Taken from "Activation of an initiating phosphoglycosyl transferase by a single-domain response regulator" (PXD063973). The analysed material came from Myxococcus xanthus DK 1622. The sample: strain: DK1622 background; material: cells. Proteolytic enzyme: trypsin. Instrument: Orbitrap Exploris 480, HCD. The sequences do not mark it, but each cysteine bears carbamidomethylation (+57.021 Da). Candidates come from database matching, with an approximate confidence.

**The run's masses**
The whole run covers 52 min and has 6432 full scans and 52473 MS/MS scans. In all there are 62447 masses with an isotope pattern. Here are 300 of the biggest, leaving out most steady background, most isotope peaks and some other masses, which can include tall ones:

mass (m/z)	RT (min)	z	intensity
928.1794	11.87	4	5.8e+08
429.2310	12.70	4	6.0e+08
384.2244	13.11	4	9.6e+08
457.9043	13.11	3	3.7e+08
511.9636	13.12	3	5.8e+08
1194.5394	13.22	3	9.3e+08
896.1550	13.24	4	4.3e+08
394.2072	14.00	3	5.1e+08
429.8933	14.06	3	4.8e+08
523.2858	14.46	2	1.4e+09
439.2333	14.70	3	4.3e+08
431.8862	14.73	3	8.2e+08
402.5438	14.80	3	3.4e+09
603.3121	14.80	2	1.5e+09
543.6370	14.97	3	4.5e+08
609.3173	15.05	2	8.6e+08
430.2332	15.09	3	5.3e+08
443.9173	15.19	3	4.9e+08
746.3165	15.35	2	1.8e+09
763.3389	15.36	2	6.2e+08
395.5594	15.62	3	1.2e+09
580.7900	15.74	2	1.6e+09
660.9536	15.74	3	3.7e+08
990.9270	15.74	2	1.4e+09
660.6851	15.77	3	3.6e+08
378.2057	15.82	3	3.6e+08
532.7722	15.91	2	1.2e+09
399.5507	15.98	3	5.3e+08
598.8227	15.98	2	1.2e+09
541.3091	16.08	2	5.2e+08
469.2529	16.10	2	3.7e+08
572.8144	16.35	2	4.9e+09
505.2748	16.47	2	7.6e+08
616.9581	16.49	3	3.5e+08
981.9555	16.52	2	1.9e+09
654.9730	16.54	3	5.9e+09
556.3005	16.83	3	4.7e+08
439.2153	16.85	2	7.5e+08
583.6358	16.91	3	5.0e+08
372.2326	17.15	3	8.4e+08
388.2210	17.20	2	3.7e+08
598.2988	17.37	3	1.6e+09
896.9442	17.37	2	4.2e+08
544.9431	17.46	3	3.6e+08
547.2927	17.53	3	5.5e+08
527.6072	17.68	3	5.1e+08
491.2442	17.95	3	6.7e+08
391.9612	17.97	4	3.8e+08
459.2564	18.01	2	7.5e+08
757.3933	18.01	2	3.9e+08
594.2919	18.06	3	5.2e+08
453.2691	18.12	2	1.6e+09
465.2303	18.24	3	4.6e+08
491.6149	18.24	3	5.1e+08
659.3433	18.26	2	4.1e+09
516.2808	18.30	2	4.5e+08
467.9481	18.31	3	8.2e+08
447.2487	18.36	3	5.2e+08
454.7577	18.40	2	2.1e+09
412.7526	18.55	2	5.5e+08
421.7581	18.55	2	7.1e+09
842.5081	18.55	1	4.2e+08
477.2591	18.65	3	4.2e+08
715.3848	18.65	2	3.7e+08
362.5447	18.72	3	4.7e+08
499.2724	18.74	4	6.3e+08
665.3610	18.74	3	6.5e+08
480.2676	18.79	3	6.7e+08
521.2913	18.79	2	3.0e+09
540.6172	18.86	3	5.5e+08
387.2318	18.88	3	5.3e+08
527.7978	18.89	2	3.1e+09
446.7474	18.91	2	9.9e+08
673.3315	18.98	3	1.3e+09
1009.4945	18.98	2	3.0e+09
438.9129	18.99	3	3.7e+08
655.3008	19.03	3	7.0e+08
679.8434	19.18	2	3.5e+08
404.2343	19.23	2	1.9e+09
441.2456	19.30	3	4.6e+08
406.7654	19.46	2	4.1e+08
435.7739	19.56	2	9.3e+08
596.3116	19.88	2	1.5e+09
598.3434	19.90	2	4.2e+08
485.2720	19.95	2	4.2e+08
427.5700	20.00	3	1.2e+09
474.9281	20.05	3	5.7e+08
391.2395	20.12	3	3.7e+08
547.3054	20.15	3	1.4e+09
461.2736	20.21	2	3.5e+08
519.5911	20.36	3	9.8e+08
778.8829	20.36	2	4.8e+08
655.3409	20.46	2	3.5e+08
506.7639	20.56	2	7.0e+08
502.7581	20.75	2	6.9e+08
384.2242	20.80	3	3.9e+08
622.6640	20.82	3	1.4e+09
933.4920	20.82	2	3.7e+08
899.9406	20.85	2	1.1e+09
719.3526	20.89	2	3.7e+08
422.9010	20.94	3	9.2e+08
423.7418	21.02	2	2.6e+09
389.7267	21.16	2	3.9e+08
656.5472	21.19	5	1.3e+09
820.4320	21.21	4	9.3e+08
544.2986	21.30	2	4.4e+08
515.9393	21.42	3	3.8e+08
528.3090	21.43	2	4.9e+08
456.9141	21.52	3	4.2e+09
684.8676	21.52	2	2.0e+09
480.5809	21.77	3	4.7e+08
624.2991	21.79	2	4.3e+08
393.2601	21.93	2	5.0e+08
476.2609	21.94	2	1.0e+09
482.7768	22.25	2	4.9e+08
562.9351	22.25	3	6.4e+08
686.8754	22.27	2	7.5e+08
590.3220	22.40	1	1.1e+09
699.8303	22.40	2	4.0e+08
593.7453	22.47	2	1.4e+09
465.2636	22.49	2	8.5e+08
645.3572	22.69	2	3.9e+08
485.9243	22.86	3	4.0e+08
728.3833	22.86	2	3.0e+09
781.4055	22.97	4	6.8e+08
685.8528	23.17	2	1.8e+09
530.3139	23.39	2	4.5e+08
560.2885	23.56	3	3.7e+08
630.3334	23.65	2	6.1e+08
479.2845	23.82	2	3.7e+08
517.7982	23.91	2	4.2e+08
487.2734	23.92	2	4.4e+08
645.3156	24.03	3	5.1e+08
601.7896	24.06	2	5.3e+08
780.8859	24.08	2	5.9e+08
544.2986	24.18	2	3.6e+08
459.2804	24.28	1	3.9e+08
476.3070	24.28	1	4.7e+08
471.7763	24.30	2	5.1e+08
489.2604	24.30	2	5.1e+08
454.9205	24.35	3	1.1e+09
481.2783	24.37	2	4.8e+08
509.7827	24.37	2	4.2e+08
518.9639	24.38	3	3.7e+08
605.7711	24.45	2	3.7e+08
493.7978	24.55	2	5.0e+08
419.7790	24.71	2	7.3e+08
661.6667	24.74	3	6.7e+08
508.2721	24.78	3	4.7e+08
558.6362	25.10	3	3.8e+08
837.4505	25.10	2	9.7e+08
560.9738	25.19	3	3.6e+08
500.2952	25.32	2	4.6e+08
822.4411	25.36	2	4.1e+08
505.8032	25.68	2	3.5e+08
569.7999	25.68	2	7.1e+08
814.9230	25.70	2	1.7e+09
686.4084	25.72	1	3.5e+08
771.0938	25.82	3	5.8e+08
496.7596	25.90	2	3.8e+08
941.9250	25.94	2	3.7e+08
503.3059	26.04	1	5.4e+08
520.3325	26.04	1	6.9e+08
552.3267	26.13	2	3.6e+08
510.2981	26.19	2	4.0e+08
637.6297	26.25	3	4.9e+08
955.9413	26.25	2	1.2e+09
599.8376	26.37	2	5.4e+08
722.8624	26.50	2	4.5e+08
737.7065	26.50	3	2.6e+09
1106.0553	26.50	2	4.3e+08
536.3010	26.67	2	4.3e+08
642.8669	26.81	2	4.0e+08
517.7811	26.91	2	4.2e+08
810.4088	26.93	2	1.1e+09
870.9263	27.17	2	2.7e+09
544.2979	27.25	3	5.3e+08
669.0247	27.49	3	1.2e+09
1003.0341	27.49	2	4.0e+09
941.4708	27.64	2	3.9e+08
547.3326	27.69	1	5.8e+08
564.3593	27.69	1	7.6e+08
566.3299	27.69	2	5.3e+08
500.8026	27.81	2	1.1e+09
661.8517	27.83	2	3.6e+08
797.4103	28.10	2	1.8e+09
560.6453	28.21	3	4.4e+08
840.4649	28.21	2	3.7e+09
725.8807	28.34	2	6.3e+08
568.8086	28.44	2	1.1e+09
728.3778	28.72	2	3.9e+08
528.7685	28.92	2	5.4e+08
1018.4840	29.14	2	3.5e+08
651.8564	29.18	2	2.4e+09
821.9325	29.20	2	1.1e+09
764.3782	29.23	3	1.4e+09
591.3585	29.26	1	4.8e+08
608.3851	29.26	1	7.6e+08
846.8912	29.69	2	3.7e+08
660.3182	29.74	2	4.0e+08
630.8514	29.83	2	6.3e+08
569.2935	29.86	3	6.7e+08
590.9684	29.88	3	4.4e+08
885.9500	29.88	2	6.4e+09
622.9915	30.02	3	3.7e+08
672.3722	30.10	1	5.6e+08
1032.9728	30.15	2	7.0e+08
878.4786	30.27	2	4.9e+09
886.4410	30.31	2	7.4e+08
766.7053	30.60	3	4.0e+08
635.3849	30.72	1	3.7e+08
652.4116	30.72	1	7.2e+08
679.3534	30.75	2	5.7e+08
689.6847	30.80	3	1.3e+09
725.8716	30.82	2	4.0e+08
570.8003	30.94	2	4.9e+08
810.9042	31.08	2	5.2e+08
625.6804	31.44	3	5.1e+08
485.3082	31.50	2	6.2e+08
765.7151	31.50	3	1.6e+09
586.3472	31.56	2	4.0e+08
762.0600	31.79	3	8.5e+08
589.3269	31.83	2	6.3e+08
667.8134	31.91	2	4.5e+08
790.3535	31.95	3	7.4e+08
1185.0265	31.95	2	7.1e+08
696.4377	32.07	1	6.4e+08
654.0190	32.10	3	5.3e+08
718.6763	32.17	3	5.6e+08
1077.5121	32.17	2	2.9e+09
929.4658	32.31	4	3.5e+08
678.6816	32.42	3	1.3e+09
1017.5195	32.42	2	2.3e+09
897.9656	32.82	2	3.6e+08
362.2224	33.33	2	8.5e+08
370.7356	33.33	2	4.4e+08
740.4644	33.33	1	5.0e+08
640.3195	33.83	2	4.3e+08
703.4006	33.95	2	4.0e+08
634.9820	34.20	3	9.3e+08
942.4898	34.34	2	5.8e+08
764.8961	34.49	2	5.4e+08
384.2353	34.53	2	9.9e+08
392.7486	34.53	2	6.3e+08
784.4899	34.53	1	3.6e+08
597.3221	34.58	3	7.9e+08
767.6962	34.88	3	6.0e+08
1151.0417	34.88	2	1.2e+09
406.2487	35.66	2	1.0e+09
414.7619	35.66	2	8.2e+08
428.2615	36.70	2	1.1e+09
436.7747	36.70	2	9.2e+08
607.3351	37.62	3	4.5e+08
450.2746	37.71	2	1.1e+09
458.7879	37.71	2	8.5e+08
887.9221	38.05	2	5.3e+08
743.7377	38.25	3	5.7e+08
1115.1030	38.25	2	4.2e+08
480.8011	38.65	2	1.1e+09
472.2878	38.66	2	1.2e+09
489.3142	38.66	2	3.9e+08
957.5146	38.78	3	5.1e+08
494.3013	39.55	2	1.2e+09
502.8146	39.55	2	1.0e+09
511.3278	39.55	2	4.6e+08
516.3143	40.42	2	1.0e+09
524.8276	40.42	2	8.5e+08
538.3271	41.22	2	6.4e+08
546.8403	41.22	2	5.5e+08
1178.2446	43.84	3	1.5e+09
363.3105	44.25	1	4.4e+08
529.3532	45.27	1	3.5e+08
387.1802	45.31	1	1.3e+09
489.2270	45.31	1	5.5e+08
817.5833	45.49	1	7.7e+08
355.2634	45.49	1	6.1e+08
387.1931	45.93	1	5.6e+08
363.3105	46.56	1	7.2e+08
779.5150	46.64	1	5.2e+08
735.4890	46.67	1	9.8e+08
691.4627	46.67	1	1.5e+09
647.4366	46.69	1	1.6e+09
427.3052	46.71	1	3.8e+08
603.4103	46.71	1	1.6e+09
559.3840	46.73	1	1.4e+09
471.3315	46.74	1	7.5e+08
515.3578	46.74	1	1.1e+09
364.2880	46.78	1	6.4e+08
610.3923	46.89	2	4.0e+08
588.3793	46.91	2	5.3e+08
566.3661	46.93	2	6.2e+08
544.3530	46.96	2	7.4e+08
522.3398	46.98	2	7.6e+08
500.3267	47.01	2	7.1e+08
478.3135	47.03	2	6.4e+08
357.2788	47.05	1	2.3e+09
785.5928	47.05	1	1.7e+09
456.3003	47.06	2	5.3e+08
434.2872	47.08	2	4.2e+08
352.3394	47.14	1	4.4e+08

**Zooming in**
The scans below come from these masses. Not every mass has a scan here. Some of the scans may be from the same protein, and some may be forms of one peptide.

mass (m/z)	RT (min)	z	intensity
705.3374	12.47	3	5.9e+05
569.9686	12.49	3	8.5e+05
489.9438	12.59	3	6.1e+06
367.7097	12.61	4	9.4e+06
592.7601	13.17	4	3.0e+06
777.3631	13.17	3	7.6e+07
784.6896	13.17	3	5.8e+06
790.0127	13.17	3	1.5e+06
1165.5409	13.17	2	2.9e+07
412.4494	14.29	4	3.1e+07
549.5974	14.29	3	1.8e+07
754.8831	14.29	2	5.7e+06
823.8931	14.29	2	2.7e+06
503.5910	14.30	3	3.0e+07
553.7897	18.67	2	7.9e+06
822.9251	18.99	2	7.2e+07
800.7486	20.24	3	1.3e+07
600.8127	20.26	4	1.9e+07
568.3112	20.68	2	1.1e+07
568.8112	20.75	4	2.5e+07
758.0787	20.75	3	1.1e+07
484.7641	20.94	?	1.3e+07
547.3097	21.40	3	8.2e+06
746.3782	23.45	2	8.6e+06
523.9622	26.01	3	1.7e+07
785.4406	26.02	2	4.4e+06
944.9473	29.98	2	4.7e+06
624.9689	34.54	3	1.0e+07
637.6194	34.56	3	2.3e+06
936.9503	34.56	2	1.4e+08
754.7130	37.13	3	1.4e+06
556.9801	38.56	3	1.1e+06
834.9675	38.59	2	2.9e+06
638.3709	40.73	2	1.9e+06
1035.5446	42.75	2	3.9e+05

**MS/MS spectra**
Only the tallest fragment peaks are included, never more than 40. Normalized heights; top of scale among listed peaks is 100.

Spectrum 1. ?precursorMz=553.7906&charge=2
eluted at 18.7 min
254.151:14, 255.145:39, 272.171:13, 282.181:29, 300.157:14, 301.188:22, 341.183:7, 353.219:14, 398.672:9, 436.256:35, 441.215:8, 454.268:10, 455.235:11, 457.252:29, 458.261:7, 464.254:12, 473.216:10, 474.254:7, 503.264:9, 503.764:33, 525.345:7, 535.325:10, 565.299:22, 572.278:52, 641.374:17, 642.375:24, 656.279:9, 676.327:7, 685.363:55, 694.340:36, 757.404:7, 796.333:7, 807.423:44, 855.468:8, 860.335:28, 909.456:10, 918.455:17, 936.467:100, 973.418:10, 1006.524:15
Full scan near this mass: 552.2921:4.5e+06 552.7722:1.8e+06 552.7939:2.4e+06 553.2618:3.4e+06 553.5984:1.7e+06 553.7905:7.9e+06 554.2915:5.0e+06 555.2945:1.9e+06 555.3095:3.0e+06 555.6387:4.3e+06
Proposed sequence: AVELETYGPK (very strong, 99%)
Marked peaks: [(300.157, "b3"), (301.188, "y3"), (464.254, "y4"), (565.299, "y5"), (676.327, "y6-H2O"), (694.340, "y6"), (807.423, "y7"), (918.455, "y8-H2O"), (936.467, "y8")]

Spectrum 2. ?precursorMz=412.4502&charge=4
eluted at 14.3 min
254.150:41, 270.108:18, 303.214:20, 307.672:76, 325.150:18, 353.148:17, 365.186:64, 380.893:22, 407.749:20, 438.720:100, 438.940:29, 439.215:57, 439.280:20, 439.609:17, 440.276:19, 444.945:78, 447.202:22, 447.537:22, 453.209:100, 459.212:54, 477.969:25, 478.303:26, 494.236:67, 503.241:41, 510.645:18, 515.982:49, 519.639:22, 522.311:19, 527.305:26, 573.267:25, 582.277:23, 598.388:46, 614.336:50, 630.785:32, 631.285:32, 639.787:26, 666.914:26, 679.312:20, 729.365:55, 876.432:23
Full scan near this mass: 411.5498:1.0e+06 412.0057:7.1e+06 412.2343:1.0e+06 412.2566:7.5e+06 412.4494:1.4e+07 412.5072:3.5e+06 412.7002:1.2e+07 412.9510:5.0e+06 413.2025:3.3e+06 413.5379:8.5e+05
Proposed sequence: GTLPDGTEFDSSHKR (very strong, 99%)
Marked peaks: [(254.150, "b3-H2O"), (270.108, "internal PDG"), (303.214, "y2"), (307.672, "y5++"), (365.186, "y6++"), (438.720, "y7++"), (440.276, "y3"), (459.212, "y12+++"), (494.236, "y8-H2O++"), (503.241, "y8++"), (527.305, "y4"), (573.267, "y10-H2O++"), (582.277, "y10++"), (614.336, "y5"), (630.785, "y11-H2O++"), (631.285, "y11-H2O++ 13C"), (639.787, "y11++"), (679.312, "y12-H2O++"), (729.365, "y6"), (876.432, "y7")]

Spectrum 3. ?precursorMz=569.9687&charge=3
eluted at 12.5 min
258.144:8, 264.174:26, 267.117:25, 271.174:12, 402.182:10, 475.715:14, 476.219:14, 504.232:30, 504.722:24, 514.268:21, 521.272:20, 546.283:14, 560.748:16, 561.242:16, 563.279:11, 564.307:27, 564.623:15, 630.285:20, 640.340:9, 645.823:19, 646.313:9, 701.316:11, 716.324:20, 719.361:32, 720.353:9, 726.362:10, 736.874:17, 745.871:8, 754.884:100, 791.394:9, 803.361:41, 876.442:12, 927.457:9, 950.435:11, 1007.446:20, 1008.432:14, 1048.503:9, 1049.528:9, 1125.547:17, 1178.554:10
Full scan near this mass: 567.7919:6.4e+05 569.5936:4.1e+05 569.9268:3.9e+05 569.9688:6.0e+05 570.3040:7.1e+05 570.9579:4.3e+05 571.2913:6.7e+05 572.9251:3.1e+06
Proposed sequence: AKAFLETASKEEGAQK (strong, 90%)
Marked peaks: [(258.144, "y2-NH3"), (271.174, "b3"), (514.268, "y5-H2O"), (546.283, "y15+++"), (645.823, "y12++"), (719.361, "y13++"), (745.871, "y14-H2O++"), (754.884, "y14++"), (876.442, "y8"), (1048.503, "y10")]

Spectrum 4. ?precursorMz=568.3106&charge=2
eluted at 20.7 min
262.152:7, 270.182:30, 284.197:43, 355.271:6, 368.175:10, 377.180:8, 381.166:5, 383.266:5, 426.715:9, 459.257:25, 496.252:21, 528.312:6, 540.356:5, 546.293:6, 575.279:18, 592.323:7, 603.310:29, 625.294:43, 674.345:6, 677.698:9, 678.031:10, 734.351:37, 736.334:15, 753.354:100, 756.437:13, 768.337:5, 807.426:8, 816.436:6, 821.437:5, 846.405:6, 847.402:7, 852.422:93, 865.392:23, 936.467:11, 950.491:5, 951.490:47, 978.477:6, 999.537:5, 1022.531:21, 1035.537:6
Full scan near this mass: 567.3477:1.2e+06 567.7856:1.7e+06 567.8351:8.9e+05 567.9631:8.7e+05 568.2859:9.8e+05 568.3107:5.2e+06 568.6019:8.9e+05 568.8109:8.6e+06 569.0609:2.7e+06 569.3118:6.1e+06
Proposed sequence: LAVVQESFSR (very strong, 99%)
Marked peaks: [(262.152, "y2"), (270.182, "internal AVV"), (284.197, "b3"), (355.271, "a4"), (368.175, "y6-H2O++"), (377.180, "y6++"), (383.266, "b4"), (426.715, "y7++"), (496.252, "y4"), (625.294, "y5"), (736.334, "y6-NH3"), (753.354, "y6"), (852.422, "y7"), (951.490, "y8"), (1022.531, "y9")]

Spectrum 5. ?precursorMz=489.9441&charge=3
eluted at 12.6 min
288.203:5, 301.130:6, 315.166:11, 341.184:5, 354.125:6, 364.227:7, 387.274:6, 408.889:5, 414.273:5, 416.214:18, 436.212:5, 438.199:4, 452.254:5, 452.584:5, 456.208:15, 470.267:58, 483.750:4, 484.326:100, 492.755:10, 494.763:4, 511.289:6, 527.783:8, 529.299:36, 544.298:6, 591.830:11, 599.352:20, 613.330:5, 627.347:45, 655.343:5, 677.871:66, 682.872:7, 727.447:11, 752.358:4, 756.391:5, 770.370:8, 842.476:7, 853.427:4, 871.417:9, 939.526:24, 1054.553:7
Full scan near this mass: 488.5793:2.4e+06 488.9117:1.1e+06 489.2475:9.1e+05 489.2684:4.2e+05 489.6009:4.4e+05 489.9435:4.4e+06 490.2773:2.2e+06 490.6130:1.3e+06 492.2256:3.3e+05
Proposed sequence: ITAKDPDKDPVLR (very strong, 99%)
Marked peaks: [(288.203, "y2"), (315.166, "internal AKD"), (341.184, "internal KDP"), (364.227, "y6++"), (387.274, "y3"), (414.273, "b4"), (416.214, "internal TAKD"), (456.208, "internal KDPD"), (470.267, "y8++"), (483.750, "b9-H2O++"), (484.326, "y4"), (492.755, "b9++"), (511.289, "b5-H2O"), (527.783, "y9++"), (529.299, "b5"), (591.830, "y10++"), (599.352, "y5"), (627.347, "y11++"), (677.871, "y12++"), (727.447, "y6"), (842.476, "y7"), (939.526, "y8"), (1054.553, "y9")]

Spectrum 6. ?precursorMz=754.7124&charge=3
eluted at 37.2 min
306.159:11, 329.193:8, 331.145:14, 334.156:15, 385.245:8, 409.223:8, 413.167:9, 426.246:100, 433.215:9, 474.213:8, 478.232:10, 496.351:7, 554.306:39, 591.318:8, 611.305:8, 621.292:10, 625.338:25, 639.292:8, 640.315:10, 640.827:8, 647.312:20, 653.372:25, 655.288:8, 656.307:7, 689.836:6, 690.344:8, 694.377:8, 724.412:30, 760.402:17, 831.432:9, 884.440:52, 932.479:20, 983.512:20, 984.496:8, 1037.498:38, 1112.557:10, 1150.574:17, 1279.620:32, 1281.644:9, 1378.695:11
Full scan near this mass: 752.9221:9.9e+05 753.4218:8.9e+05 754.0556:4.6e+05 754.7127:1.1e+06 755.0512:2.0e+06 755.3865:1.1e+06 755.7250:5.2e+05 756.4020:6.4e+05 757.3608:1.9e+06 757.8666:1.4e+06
Proposed sequence: WPDLLPEADIEVCAVQPPGR (very strong, 99%)
Marked peaks: [(329.193, "y3"), (331.145, "internal VCA"), (409.223, "y4-NH3"), (413.167, "internal PEAD"), (426.246, "y4"), (554.306, "y5"), (625.338, "b5"), (653.372, "y6"), (724.412, "y7"), (884.440, "y8"), (932.479, "y17++"), (983.512, "y9"), (1037.498, "b9"), (1112.557, "y10"), (1150.574, "b10"), (1279.620, "b11"), (1378.695, "b12")]
Likely interfering peptide: SGGYLIIDQAEALTAIDVNSGR, 3+, precursor 755.05. Ions: y4 433.215, b5 478.232, b6 591.318, y6 647.312, y8 831.432

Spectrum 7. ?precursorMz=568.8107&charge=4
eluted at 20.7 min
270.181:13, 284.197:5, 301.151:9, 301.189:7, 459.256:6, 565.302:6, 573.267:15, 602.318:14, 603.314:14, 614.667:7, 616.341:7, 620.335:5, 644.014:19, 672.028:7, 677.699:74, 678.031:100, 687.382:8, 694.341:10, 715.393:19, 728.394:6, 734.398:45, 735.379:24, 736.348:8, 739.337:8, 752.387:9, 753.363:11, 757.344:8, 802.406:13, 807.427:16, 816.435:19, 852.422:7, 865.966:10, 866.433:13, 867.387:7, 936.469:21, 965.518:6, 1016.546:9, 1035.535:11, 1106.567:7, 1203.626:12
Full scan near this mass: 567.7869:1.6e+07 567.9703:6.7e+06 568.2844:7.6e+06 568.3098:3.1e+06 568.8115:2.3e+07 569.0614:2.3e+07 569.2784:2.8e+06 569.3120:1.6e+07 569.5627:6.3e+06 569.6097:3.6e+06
Compared with scan 1, the neutral mass is about 1165.65 Da heavier. The peaks in common include scan 1's y3, y5, y6, y7 and y8.
Proposed sequence: AGITAQVKGDKPAVELETYGPK (very strong, 99%)
Marked peaks: [(301.151, "internal TAQ"), (301.189, "y3"), (565.302, "y5"), (602.318, "y11++"), (620.335, "y17+++"), (644.014, "y18+++"), (677.699, "y19+++"), (678.031, "y19+++ 13C"), (694.341, "y6"), (715.393, "y20+++"), (734.398, "y21+++"), (752.387, "y14++"), (807.427, "y7"), (816.435, "y15++"), (865.966, "y16++"), (936.469, "y8"), (965.518, "y18++"), (1035.535, "y9"), (1106.567, "y10"), (1203.626, "y11")]
Likely interfering peptide: RSVDDPSFDADVNIR, 3+, precursor 569.28. Ions: b5 573.267, y5 616.341, y6 687.382, b7 757.344, y7 802.406

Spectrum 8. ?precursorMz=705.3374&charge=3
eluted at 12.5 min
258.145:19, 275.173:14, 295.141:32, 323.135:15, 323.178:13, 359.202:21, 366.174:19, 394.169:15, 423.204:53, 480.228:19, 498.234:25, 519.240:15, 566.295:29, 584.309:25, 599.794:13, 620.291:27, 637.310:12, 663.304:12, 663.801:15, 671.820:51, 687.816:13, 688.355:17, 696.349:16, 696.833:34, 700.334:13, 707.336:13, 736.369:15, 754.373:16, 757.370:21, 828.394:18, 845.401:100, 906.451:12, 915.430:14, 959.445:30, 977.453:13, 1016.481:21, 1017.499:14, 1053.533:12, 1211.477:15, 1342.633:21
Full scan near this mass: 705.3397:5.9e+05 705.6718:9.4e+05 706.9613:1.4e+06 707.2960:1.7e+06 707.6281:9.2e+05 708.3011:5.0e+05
Proposed sequence: STPAATATAPGASANPQTEDQK (strong, 90%)
Marked peaks: [(258.145, "a3"), (275.173, "y2"), (423.204, "y7++"), (480.228, "y8++"), (498.234, "internal PGASAN"), (519.240, "y4"), (620.291, "y5"), (663.304, "y13-NH3++"), (663.801, "y13-NH3++ 13C"), (671.820, "y13++"), (707.336, "y14++"), (754.373, "b9-H2O"), (845.401, "y7"), (959.445, "y8"), (1342.633, "y13")]

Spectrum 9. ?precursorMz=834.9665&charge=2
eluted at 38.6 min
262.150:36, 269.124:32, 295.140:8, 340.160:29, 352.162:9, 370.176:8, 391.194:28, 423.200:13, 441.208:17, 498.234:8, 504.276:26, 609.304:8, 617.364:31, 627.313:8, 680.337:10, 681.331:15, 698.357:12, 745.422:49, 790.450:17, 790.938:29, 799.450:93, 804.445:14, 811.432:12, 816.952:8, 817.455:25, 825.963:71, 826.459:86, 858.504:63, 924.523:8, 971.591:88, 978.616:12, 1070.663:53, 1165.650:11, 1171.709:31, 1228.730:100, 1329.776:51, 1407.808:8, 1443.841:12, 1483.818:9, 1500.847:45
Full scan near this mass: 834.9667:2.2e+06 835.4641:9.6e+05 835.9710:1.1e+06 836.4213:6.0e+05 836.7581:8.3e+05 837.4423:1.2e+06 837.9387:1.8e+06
Proposed sequence: APGNTGTVLLQLLESR (very strong, 99%)
Marked peaks: [(262.150, "y2"), (269.124, "internal PGN"), (340.160, "b4"), (370.176, "internal PGNT"), (391.194, "y3"), (423.200, "b5-H2O"), (441.208, "b5"), (498.234, "b6"), (504.276, "y4"), (617.364, "y5"), (680.337, "b8-H2O"), (681.331, "b8-NH3"), (698.357, "b8"), (745.422, "y6"), (790.450, "y15-H2O++"), (790.938, "y15-NH3++"), (799.450, "y15++"), (811.432, "b9"), (825.963, "parent-H2O++"), (826.459, "parent-NH3++"), (858.504, "y7"), (924.523, "b10"), (971.591, "y8"), (1070.663, "y9"), (1165.650, "b12"), (1171.709, "y10"), (1228.730, "y11"), (1329.776, "y12"), (1407.808, "b14"), (1443.841, "y13"), (1483.818, "y14-NH3"), (1500.847, "y14")]

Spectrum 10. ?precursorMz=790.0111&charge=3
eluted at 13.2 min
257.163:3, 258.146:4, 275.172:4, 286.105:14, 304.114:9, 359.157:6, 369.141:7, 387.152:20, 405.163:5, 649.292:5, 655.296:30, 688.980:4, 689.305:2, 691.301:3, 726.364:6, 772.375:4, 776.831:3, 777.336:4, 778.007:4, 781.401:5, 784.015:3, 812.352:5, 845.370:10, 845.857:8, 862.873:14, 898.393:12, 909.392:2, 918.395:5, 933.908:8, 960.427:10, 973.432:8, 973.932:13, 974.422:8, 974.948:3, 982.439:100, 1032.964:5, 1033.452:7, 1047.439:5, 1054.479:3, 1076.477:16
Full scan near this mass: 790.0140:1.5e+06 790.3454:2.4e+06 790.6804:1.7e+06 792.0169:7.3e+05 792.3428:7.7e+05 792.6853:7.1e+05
Proposed sequence: TDSTPAATATAPGASANPQTEDQK plus a calcium ion in place of two protons (+37.947 Da), site not determined (weak, 40%)
Marked peaks: [(257.163, "y2-H2O"), (258.146, "y2-NH3"), (275.172, "y2"), (286.105, "b3-H2O"), (304.114, "b3"), (387.152, "b4-H2O"), (405.163, "b4"), (688.980, "y21+++"), (776.831, "y15++"), (777.336, "y15++ 13C"), (784.015, "parent-H2O+++"), (812.352, "y16++"), (862.873, "y17++"), (898.393, "y18++"), (933.908, "y19++"), (973.432, "y20-H2O++"), (973.932, "y20-NH3++"), (982.439, "y20++"), (1032.964, "y21++"), (1076.477, "y22++")]

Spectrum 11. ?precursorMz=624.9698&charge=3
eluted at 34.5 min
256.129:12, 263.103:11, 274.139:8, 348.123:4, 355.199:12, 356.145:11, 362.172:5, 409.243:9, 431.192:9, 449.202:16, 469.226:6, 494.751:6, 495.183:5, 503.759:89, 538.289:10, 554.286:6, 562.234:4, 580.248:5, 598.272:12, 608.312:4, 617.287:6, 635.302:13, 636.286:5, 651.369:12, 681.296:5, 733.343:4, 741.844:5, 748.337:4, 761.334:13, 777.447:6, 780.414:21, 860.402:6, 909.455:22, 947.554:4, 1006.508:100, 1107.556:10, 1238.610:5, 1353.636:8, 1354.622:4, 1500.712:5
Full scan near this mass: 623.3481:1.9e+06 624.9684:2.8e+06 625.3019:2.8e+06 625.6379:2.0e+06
Proposed sequence: SVSVFDMTPEELEYVK (very strong, 99%)
Marked peaks: [(256.129, "b3-H2O"), (263.103, "internal FD"), (274.139, "b3"), (348.123, "internal DMT"), (355.199, "b4-H2O"), (356.145, "internal PEE"), (362.172, "internal VFD"), (409.243, "y3"), (449.202, "internal SVFD"), (469.226, "internal PEEL"), (494.751, "y8-H2O++"), (503.759, "y8++"), (538.289, "y4"), (554.286, "y9++"), (598.272, "internal PEELE"), (617.287, "b6-H2O"), (635.302, "b6"), (651.369, "y5"), (741.844, "y12-H2O++"), (748.337, "b7-H2O"), (761.334, "internal PEELEY"), (780.414, "y6"), (909.455, "y7"), (1006.508, "y8"), (1107.556, "y9"), (1238.610, "y10"), (1353.636, "y11"), (1500.712, "y12")]

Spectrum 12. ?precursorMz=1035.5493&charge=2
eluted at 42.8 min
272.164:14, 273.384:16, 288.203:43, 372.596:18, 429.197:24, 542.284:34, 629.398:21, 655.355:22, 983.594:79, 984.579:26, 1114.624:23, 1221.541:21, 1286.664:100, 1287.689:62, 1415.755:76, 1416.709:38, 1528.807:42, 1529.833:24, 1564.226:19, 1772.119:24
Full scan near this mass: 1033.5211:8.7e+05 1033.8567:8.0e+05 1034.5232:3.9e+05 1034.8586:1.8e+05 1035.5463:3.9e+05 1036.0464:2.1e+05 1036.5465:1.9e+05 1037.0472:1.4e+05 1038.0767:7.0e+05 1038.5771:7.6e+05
Proposed sequence: EALDLLEGDMPSAVLLDLR (strong, 90%)
Marked peaks: [(288.203, "y2"), (429.197, "b4"), (542.284, "b5"), (629.398, "y5"), (655.355, "b6"), (983.594, "y9"), (1114.624, "y10"), (1286.664, "y12"), (1528.807, "y14")]

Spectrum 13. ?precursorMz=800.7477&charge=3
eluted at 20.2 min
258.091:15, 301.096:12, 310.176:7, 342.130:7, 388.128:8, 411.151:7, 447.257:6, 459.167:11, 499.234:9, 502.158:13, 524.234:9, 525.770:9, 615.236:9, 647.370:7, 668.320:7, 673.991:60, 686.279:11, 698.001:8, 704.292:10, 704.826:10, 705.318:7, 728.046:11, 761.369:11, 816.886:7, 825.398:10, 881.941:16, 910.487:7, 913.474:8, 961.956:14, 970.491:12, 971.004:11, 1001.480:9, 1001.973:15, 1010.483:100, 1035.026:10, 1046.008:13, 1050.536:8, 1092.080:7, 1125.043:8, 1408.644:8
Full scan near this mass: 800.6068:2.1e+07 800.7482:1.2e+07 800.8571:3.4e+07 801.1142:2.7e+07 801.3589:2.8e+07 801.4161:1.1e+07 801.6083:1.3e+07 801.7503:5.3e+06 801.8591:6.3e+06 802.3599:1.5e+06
Proposed sequence: AFLETASKEEGAQKTESGLIYK (weak, 60%)
Marked peaks: [(310.176, "y2"), (728.046, "y20+++"), (910.487, "y8"), (970.491, "y18++"), (1035.026, "y19++")]

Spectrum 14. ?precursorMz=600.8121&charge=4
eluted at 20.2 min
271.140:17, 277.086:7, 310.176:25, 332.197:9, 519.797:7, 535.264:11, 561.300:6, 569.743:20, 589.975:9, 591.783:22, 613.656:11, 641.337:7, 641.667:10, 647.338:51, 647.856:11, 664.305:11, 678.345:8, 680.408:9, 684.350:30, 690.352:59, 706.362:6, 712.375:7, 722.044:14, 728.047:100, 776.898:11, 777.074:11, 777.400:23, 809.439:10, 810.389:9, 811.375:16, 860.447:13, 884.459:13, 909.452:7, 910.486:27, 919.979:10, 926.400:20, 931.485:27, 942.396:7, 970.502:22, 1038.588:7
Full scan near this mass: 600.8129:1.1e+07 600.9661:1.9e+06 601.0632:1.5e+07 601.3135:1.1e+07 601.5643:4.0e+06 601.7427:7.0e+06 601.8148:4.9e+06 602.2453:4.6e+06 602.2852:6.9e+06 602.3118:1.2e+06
Proposed sequence: AFLETASKEEGAQKTESGLIYK (very strong, 99%)
Marked peaks: [(310.176, "y2"), (332.197, "b3"), (519.797, "y9++"), (589.975, "y16+++"), (613.656, "y17+++"), (647.338, "y18+++"), (647.856, "y12++"), (690.352, "y19+++"), (712.375, "y13++"), (728.047, "y20+++"), (776.898, "y14++"), (777.074, "y21+++"), (809.439, "y7"), (884.459, "y16++"), (910.486, "y8"), (919.979, "y17++"), (970.502, "y18++"), (1038.588, "y9")]
Likely interfering peptide: M(ox)EDFESSWR, 2+, precursor 601.74. Ions: b2 277.086, y4 535.264, y5 664.305, y6 811.375, y7 926.400

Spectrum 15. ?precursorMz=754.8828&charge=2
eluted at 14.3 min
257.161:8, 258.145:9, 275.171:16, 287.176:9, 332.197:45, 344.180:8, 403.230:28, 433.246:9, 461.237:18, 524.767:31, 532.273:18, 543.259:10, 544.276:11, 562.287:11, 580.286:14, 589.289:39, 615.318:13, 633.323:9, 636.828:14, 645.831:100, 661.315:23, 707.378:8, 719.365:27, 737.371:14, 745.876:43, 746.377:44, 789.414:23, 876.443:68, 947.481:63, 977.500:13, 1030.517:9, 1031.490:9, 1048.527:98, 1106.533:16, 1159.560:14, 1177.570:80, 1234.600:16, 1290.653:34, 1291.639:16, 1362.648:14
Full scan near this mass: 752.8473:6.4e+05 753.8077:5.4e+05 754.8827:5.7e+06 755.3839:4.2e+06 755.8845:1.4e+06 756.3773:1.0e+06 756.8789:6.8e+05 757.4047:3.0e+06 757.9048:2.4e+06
Compared with scan 3, the neutral mass is about 199.13 Da lighter. The peaks in common include scan 3's y8, y10, y12++ and y13++.
Proposed sequence: AFLETASKEEGAQK (very strong, 99%)
Marked peaks: [(257.161, "y2-H2O"), (258.145, "y2-NH3"), (275.171, "y2"), (332.197, "b3"), (344.180, "internal LET"), (403.230, "y4"), (433.246, "a4"), (461.237, "b4"), (524.767, "y10++"), (532.273, "y5"), (544.276, "b5-H2O"), (562.287, "b5"), (580.286, "y11-H2O++"), (589.289, "y11++"), (615.318, "b6-H2O"), (633.323, "b6"), (636.828, "y12-H2O++"), (645.831, "y12++"), (661.315, "y6"), (719.365, "y13++"), (745.876, "parent-H2O++"), (746.377, "parent-NH3++"), (789.414, "y7"), (876.443, "y8"), (947.481, "y9"), (977.500, "b9"), (1030.517, "y10-H2O"), (1048.527, "y10"), (1106.533, "b10"), (1159.560, "y11-H2O"), (1177.570, "y11"), (1234.600, "b12"), (1290.653, "y12"), (1362.648, "b13")]

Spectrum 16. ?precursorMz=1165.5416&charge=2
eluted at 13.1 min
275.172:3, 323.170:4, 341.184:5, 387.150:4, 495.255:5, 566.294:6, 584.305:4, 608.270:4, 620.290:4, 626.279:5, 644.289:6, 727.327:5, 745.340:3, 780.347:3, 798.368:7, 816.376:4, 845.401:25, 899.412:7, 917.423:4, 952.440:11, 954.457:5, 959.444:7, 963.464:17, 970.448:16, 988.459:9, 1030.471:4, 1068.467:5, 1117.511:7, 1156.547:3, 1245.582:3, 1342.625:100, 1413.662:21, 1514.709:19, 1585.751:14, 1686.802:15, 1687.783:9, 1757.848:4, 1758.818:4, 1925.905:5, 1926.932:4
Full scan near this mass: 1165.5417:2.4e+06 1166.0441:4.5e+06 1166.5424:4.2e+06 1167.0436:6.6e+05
Compared with scan 8, the neutral mass is about 216.08 Da heavier. The peaks in common include that scan's y2, y5, y7, y8 and y13.
Proposed sequence: TDSTPAATATAPGASANPQTEDQK (very strong, 99%)
Marked peaks: [(275.172, "y2"), (341.184, "internal TPAA"), (387.150, "b4-H2O"), (620.290, "y5"), (626.279, "b7-H2O"), (644.289, "b7"), (727.327, "b8-H2O"), (745.340, "b8"), (798.368, "b9-H2O"), (816.376, "b9"), (845.401, "y7"), (899.412, "b10-H2O"), (917.423, "b10"), (954.457, "y20-H2O++"), (959.444, "y8"), (963.464, "y20++"), (970.448, "b11-H2O"), (988.459, "b11"), (1117.511, "y10"), (1156.547, "parent-H2O++"), (1245.582, "y12"), (1342.625, "y13"), (1413.662, "y14"), (1514.709, "y15"), (1585.751, "y16"), (1686.802, "y17"), (1757.848, "y18")]

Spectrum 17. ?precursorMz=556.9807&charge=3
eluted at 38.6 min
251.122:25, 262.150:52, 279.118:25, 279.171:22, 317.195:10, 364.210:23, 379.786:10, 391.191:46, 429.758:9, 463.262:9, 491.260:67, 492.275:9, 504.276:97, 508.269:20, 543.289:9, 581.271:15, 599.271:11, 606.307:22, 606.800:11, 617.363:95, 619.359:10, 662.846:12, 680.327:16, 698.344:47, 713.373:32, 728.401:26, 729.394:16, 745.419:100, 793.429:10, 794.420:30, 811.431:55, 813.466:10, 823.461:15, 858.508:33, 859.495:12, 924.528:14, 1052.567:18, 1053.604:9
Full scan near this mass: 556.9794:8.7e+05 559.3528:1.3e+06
The same neutral mass as scan 9, at another charge and at about the same time. Shared peaks include that scan's b9, b10, y2, y3, y4, y5, y6 and y7.
Proposed sequence: APGNTGTVLLQLLESR (very strong, 99%)
Marked peaks: [(262.150, "y2"), (364.210, "y6-H2O++"), (391.191, "y3"), (429.758, "y7++"), (504.276, "y4"), (581.271, "b7-H2O"), (599.271, "b7"), (617.363, "y5"), (680.327, "b8-H2O"), (698.344, "b8"), (728.401, "y6-NH3"), (745.419, "y6"), (793.429, "b9-H2O"), (794.420, "b9-NH3"), (811.431, "b9"), (858.508, "y7"), (924.528, "b10"), (1052.567, "b11")]

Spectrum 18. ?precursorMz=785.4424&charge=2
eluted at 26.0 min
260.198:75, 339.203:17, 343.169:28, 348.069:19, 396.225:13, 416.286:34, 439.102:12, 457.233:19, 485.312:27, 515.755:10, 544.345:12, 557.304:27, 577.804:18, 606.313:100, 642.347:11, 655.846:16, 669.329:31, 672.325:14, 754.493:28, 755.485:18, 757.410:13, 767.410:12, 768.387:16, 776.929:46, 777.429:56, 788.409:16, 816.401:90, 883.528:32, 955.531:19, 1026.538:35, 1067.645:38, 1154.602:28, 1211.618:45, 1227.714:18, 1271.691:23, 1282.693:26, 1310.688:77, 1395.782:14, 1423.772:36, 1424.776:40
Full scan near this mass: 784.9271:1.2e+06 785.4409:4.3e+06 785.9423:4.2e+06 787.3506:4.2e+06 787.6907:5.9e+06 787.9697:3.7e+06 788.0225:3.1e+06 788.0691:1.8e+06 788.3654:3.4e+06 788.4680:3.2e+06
Proposed sequence: RGEPTQFPLQGVIK (very strong, 99%)
Marked peaks: [(260.198, "y2"), (339.203, "internal PLQ"), (343.169, "b3"), (396.225, "internal PLQG"), (416.286, "y4"), (457.233, "b8++"), (544.345, "y5"), (577.804, "b10++"), (606.313, "b11++"), (655.846, "b12++"), (669.329, "b6"), (754.493, "y7"), (776.929, "parent-NH3++"), (777.429, "parent-NH3++ 13C"), (788.409, "a7"), (816.401, "b7"), (1026.538, "b9"), (1154.602, "b10"), (1211.618, "b11"), (1227.714, "y11"), (1282.693, "a12"), (1310.688, "b12"), (1395.782, "y13-H2O"), (1423.772, "b13"), (1424.776, "b13 13C")]

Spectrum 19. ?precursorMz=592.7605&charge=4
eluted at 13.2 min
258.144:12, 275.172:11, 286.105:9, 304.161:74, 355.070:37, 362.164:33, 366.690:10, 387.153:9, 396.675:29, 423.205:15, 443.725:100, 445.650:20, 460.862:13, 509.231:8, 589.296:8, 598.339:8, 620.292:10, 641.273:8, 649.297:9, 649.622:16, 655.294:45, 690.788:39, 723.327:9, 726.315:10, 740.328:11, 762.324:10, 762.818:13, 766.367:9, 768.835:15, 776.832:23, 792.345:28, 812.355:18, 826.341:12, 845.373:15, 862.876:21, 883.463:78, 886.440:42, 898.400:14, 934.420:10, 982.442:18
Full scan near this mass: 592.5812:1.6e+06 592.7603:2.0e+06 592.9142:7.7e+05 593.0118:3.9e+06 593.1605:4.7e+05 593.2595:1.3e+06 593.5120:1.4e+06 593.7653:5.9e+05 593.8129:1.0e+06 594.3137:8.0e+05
Proposed sequence: unknown

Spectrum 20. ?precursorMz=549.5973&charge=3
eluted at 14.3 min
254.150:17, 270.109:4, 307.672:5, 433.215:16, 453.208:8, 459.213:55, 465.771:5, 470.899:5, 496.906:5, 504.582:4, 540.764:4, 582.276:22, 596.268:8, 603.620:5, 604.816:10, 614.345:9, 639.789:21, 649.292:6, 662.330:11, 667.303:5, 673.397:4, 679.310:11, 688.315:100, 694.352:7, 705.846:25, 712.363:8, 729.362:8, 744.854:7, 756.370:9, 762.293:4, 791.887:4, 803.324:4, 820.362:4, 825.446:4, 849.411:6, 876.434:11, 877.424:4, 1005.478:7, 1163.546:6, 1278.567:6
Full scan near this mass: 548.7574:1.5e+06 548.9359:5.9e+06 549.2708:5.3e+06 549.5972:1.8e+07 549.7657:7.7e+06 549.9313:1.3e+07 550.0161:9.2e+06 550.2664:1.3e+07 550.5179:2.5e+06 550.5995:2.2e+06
Same neutral mass as scan 2, at another charge and at about the same time. Shared peaks include that scan's y5, y5++, y6, y7, y10++, y11++ and y12+++.
Proposed sequence: GTLPDGTEFDSSHKR (very strong, 99%)
Marked peaks: [(254.150, "b3-H2O"), (270.109, "internal PDG"), (307.672, "y5++"), (459.213, "y12+++"), (496.906, "y13+++"), (582.276, "y10++"), (614.345, "y5"), (639.789, "y11++"), (679.310, "y12-H2O++"), (688.315, "y12++"), (729.362, "y6"), (744.854, "y13++"), (876.434, "y7"), (1005.478, "y8"), (1163.546, "y10"), (1278.567, "y11")]

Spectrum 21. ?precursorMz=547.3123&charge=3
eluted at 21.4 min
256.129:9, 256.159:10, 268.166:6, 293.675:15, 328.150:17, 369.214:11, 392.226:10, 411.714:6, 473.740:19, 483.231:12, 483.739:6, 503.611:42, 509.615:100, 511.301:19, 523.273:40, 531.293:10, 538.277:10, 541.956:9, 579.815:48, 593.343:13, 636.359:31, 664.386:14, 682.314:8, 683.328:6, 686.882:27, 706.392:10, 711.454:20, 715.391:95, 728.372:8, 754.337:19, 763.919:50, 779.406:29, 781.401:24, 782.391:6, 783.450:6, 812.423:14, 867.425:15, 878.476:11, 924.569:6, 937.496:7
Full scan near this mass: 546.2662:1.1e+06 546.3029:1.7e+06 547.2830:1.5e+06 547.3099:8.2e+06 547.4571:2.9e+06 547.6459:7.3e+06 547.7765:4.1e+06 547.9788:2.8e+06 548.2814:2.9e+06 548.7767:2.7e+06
Proposed sequence: LPGTLLVSGSEAPSRR (strong, 90%)
Marked peaks: [(256.129, "internal PGT"), (268.166, "b3"), (293.675, "y5++"), (369.214, "b4"), (473.740, "y9++"), (509.615, "y15+++"), (523.273, "y10++"), (579.815, "y11++"), (636.359, "y12++"), (686.882, "y13++"), (706.392, "y14-H2O++"), (715.391, "y6"), (763.919, "y15++")]

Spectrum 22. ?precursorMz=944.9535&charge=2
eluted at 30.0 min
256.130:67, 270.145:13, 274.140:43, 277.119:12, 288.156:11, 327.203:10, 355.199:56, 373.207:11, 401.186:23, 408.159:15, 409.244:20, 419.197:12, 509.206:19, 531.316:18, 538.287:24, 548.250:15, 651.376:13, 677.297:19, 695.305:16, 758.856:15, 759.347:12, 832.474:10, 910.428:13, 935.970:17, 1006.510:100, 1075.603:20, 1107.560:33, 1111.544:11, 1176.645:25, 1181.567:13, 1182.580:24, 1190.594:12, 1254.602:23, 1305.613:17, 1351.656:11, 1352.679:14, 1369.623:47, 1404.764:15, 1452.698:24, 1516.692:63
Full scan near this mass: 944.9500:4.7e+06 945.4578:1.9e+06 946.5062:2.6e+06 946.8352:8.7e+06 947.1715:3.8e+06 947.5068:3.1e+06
Compared with scan 11, the neutral mass is about 16.00 Da heavier. Recurring here: scan 11's b3, y3, y4, y5, y8 and y9. Shifted by that mass: that scan's y10 to 1254.602, y11 to 1369.623, y12 to 1516.692.
Proposed sequence: SVSVFDM(ox)TPEELEYVK (strong, 90%)
Marked peaks: [(256.130, "b3-H2O"), (274.140, "b3"), (355.199, "b4-H2O"), (373.207, "b4"), (409.244, "y3"), (509.206, "internal VFDM(ox)"), (538.287, "y4"), (651.376, "y5"), (758.856, "y12++"), (1006.510, "y8"), (1107.560, "y9"), (1190.594, "y10-CH4SO"), (1254.602, "y10"), (1369.623, "y11"), (1452.698, "y12-CH4SO"), (1516.692, "y12")]
Likely interfering peptide: LDGSLDLTGSVSLTPSTVK, 2+, precursor 945.51. Ions: y5 531.316, y8 832.474, y11 1075.603, y12 1176.645, y14 1404.764

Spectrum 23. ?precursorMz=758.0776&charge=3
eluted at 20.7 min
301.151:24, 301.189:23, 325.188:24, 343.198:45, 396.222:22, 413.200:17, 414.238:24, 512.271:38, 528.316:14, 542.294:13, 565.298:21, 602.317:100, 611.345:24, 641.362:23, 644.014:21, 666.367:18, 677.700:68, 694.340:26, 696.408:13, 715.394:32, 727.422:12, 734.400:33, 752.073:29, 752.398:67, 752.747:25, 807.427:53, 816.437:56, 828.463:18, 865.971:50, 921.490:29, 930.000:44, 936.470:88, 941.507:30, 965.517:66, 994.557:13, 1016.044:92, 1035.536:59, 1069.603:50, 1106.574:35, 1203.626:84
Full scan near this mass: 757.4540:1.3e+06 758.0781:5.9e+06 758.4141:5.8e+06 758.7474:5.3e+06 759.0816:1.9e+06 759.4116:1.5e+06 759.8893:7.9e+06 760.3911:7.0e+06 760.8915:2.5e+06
The same neutral mass as scan 7, in a different charge state and at about the same time. The peaks in common include that scan's y11, y11++, y15++, y16++, y18++, y19+++, y20+++ and y21+++.
Proposed sequence: AGITAQVKGDKPAVELETYGPK (very strong, 99%)
Marked peaks: [(301.151, "internal TAQ"), (301.189, "y3"), (325.188, "b4-H2O"), (343.198, "b4"), (396.222, "b5-H2O"), (414.238, "b5"), (542.294, "b6"), (565.298, "y5"), (602.317, "y11++"), (641.362, "b7"), (666.367, "y12++"), (677.700, "y19+++"), (694.340, "y6"), (715.394, "y20+++"), (734.400, "y21+++"), (752.073, "parent-H2O+++"), (807.427, "y7"), (816.437, "y15++"), (865.971, "y16++"), (921.490, "y17-NH3++"), (930.000, "y17++"), (936.470, "y8"), (941.507, "b10"), (965.517, "y18++"), (1016.044, "y19++"), (1035.536, "y9"), (1069.603, "b11"), (1106.574, "y10"), (1203.626, "y11")]

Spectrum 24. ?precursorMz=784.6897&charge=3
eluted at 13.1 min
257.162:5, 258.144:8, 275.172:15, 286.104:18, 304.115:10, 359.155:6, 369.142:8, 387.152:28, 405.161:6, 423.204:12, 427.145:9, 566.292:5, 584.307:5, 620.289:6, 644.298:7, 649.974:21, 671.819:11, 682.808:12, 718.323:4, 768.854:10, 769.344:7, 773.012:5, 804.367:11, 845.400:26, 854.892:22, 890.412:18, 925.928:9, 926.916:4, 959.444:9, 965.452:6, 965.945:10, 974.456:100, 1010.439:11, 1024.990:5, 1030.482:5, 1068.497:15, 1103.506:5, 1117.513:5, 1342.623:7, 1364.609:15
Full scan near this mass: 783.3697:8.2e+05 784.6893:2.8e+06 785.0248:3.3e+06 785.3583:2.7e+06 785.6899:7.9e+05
Proposed sequence: unassigned

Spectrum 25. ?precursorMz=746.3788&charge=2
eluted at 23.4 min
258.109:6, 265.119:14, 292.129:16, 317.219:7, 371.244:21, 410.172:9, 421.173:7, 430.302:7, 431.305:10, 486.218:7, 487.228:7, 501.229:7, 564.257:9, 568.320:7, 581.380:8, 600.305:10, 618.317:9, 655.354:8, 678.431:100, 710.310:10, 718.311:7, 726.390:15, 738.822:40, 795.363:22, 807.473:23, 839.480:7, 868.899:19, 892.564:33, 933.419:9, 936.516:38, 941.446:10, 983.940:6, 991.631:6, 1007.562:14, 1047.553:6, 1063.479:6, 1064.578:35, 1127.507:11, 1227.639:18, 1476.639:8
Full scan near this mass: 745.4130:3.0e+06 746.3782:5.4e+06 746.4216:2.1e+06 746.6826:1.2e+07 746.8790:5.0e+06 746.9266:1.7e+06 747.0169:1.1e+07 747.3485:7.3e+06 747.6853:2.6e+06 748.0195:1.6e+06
Proposed sequence: YTYQEEPPLPVR (very strong, 99%)
Marked peaks: [(258.109, "internal QE"), (265.119, "b2"), (292.129, "internal YQ"), (371.244, "y3"), (410.172, "b3-H2O"), (421.173, "internal YQE"), (581.380, "y5"), (678.431, "y6"), (807.473, "y7"), (936.516, "y8"), (1047.553, "y9-NH3"), (1064.578, "y9"), (1227.639, "y10")]
Likely interfering peptide: LGTTEFLGYEGEGHEGEGSIR, 3+, precursor 746.68. Ions: y6 618.317, y9 941.446, y11 1127.507, y14 1476.639

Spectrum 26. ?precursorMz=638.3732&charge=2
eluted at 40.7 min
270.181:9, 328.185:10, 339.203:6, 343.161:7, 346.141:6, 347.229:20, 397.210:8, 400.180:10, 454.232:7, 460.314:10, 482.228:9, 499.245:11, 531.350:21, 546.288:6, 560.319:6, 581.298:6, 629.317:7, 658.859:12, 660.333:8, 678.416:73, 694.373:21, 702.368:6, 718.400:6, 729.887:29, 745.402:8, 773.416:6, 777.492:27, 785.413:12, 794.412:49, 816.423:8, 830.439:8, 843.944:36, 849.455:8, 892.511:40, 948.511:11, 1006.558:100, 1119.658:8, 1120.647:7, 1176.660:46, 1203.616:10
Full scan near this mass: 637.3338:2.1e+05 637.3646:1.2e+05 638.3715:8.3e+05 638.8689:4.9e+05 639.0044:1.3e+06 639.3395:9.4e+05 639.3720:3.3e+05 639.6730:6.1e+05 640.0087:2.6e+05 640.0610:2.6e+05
Proposed sequence: VGINDVFALLSK (strong, 90%)
Marked peaks: [(270.181, "b3"), (343.161, "internal IND"), (347.229, "y3"), (400.180, "internal GIND"), (460.314, "y4"), (482.228, "b5-NH3"), (499.245, "b5"), (531.350, "y5"), (560.319, "y10++"), (581.298, "b6-NH3"), (678.416, "y6"), (745.402, "b7"), (777.492, "y7"), (816.423, "b8"), (892.511, "y8"), (1006.558, "y9"), (1119.658, "y10"), (1176.660, "y11")]

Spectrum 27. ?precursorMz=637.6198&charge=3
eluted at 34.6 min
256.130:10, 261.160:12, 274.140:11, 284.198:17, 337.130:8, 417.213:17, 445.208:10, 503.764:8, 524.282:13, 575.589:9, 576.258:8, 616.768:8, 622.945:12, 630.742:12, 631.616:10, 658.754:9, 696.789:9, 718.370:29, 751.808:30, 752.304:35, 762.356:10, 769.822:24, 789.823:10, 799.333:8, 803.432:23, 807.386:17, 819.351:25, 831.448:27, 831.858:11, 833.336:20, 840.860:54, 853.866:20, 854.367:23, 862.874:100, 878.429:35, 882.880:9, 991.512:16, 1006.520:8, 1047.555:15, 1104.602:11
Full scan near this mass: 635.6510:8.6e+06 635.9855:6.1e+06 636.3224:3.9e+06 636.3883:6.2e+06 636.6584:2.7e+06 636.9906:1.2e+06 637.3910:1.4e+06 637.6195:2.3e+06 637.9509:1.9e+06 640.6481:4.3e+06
Proposed sequence: SVSVFDMTPEELEYVK and a potassium ion in place of a proton (+37.956 Da), position not fixed by the fragments (very weak, 30%)
Marked peaks: [(256.130, "b3-H2O"), (274.140, "b3"), (503.764, "y8++"), (575.589, "y14+++"), (631.616, "parent-H2O+++"), (769.822, "y12++"), (819.351, "y13++"), (853.866, "y14-H2O++"), (854.367, "y14-NH3++"), (862.874, "y14++"), (1006.520, "y8")]

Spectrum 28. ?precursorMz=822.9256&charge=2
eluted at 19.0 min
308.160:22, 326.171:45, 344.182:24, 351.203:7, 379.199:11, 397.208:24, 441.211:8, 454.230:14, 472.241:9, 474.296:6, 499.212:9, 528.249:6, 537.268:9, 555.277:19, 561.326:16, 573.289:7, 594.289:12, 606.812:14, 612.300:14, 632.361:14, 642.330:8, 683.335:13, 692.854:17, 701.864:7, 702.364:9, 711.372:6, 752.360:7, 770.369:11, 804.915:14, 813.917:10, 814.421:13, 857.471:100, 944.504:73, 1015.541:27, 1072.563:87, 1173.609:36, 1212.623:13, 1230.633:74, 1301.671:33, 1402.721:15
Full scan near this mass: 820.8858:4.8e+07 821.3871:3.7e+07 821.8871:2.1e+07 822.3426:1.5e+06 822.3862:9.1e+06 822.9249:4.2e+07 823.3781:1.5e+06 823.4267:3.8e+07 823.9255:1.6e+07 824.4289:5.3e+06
Proposed sequence: ELTAGTGASPQASDIVK (very strong, 99%)
Marked peaks: [(326.171, "b3-H2O"), (344.182, "b3"), (397.208, "b4-H2O"), (454.230, "b5-H2O"), (472.241, "b5"), (474.296, "y4"), (499.212, "internal PQASD"), (555.277, "b6-H2O"), (561.326, "y5"), (573.289, "b6"), (606.812, "y13-H2O++"), (612.300, "b7-H2O"), (632.361, "y6"), (642.330, "y14-H2O++"), (683.335, "b8-H2O"), (692.854, "y15-H2O++"), (701.864, "y15++"), (702.364, "y15++ 13C"), (770.369, "b9-H2O"), (813.917, "parent-H2O++"), (814.421, "parent-NH3++"), (857.471, "y8"), (944.504, "y9"), (1015.541, "y10"), (1072.563, "y11"), (1173.609, "y12"), (1212.623, "y13-H2O"), (1230.633, "y13"), (1301.671, "y14"), (1402.721, "y15")]

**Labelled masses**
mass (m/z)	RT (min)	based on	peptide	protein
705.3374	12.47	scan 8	STPAATATAPGASANPQTEDQK	Peptidyl-prolyl cis-trans isomerase (Q1CWK0)
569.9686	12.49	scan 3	AKAFLETASKEEGAQK	Peptidyl-prolyl cis-trans isomerase (Q1CWK0)
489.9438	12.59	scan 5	ITAKDPDKDPVLR	rpsD2
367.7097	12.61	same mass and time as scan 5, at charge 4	ITAKDPDKDPVLR	rpsD2
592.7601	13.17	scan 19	not assigned	-
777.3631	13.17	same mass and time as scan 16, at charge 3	TDSTPAATATAPGASANPQTEDQK	Peptidyl-prolyl cis-trans isomerase (Q1CWK0)
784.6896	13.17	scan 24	not assigned	-
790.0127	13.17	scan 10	TDSTPAATATAPGASANPQTEDQK + a calcium ion in place of two protons (+37.947 Da) (site open) (only a guess)	Peptidyl-prolyl cis-trans isomerase (Q1CWK0), if the peptide is right
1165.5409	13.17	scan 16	TDSTPAATATAPGASANPQTEDQK	Peptidyl-prolyl cis-trans isomerase (Q1CWK0)
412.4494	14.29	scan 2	GTLPDGTEFDSSHKR	Peptidyl-prolyl cis-trans isomerase (Q1CWK0)
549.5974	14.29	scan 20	GTLPDGTEFDSSHKR	Peptidyl-prolyl cis-trans isomerase (Q1CWK0)
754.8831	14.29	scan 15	AFLETASKEEGAQK	Peptidyl-prolyl cis-trans isomerase (Q1CWK0)
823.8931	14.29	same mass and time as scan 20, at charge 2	GTLPDGTEFDSSHKR	Peptidyl-prolyl cis-trans isomerase (Q1CWK0)
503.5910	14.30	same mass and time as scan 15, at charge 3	AFLETASKEEGAQK	Peptidyl-prolyl cis-trans isomerase (Q1CWK0)
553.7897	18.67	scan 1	AVELETYGPK	Peptidyl-prolyl cis-trans isomerase (Q1CWK0)
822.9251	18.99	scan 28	ELTAGTGASPQASDIVK	Peptidyl-prolyl cis-trans isomerase (Q1CWK0)
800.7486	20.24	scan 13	AFLETASKEEGAQKTESGLIYK (uncertain)	Peptidyl-prolyl cis-trans isomerase (Q1CWK0), if the peptide is right
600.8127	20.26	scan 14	AFLETASKEEGAQKTESGLIYK	Peptidyl-prolyl cis-trans isomerase (Q1CWK0)
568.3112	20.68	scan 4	LAVVQESFSR	rpsD2
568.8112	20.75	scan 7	AGITAQVKGDKPAVELETYGPK	Peptidyl-prolyl cis-trans isomerase (Q1CWK0)
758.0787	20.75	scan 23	AGITAQVKGDKPAVELETYGPK	Peptidyl-prolyl cis-trans isomerase (Q1CWK0)
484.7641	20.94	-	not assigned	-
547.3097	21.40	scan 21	LPGTLLVSGSEAPSRR	Thioesterase (Q1D4F8)
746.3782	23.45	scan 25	YTYQEEPPLPVR	Thioesterase (Q1D4F8)
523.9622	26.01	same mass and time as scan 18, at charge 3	RGEPTQFPLQGVIK	Peptidyl-prolyl cis-trans isomerase (Q1CWK0)
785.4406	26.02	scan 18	RGEPTQFPLQGVIK	Peptidyl-prolyl cis-trans isomerase (Q1CWK0)
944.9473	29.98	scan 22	SVSVFDM(ox)TPEELEYVK	Peptidyl-prolyl cis-trans isomerase (Q1CWK0)
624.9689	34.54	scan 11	SVSVFDMTPEELEYVK	Peptidyl-prolyl cis-trans isomerase (Q1CWK0)
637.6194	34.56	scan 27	SVSVFDMTPEELEYVK and a potassium ion in place of a proton (+37.956 Da), position not fixed by the fragments (only a guess)	Peptidyl-prolyl cis-trans isomerase (Q1CWK0), if the peptide is right
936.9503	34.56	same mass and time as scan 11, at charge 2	SVSVFDMTPEELEYVK	Peptidyl-prolyl cis-trans isomerase (Q1CWK0)
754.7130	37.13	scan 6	WPDLLPEADIEVCAVQPPGR	Thioesterase (Q1D4F8)
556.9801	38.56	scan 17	APGNTGTVLLQLLESR	rpsD2
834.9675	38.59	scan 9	APGNTGTVLLQLLESR	rpsD2
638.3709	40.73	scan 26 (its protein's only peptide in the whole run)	VGINDVFALLSK	Spermine/spermidine synthase family protein (Q1D247) (rests on one peptide)
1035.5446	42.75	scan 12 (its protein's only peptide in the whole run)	EALDLLEGDMPSAVLLDLR	Response regulator (Q1DCI8) (rests on one peptide)

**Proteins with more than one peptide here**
- Scans 1, 2, 3, 7, 8, 11, 14, 15, 16, 18, 20, 22, 23 and 28: 11 peptides of Peptidyl-prolyl cis-trans isomerase (MXAN_7110, Q1CWK0). These scans cover residues 22-45, 57-94, 114-154 and 159-186 of its 259 residues. Scans 10, 13 and 27 may belong here too.
- Scans 4, 5, 9 and 17: 3 peptides of Small ribosomal subunit protein uS4B (rpsD2, Q1CXF1). These scans cover residues 22-34, 84-99 and 154-163 of its 210 residues.
- Scans 6, 21 and 25: 3 peptides of Thioesterase (MXAN_4290, Q1D4F8). These scans cover residues 44-63, 120-135 and 188-199 of its 262 residues.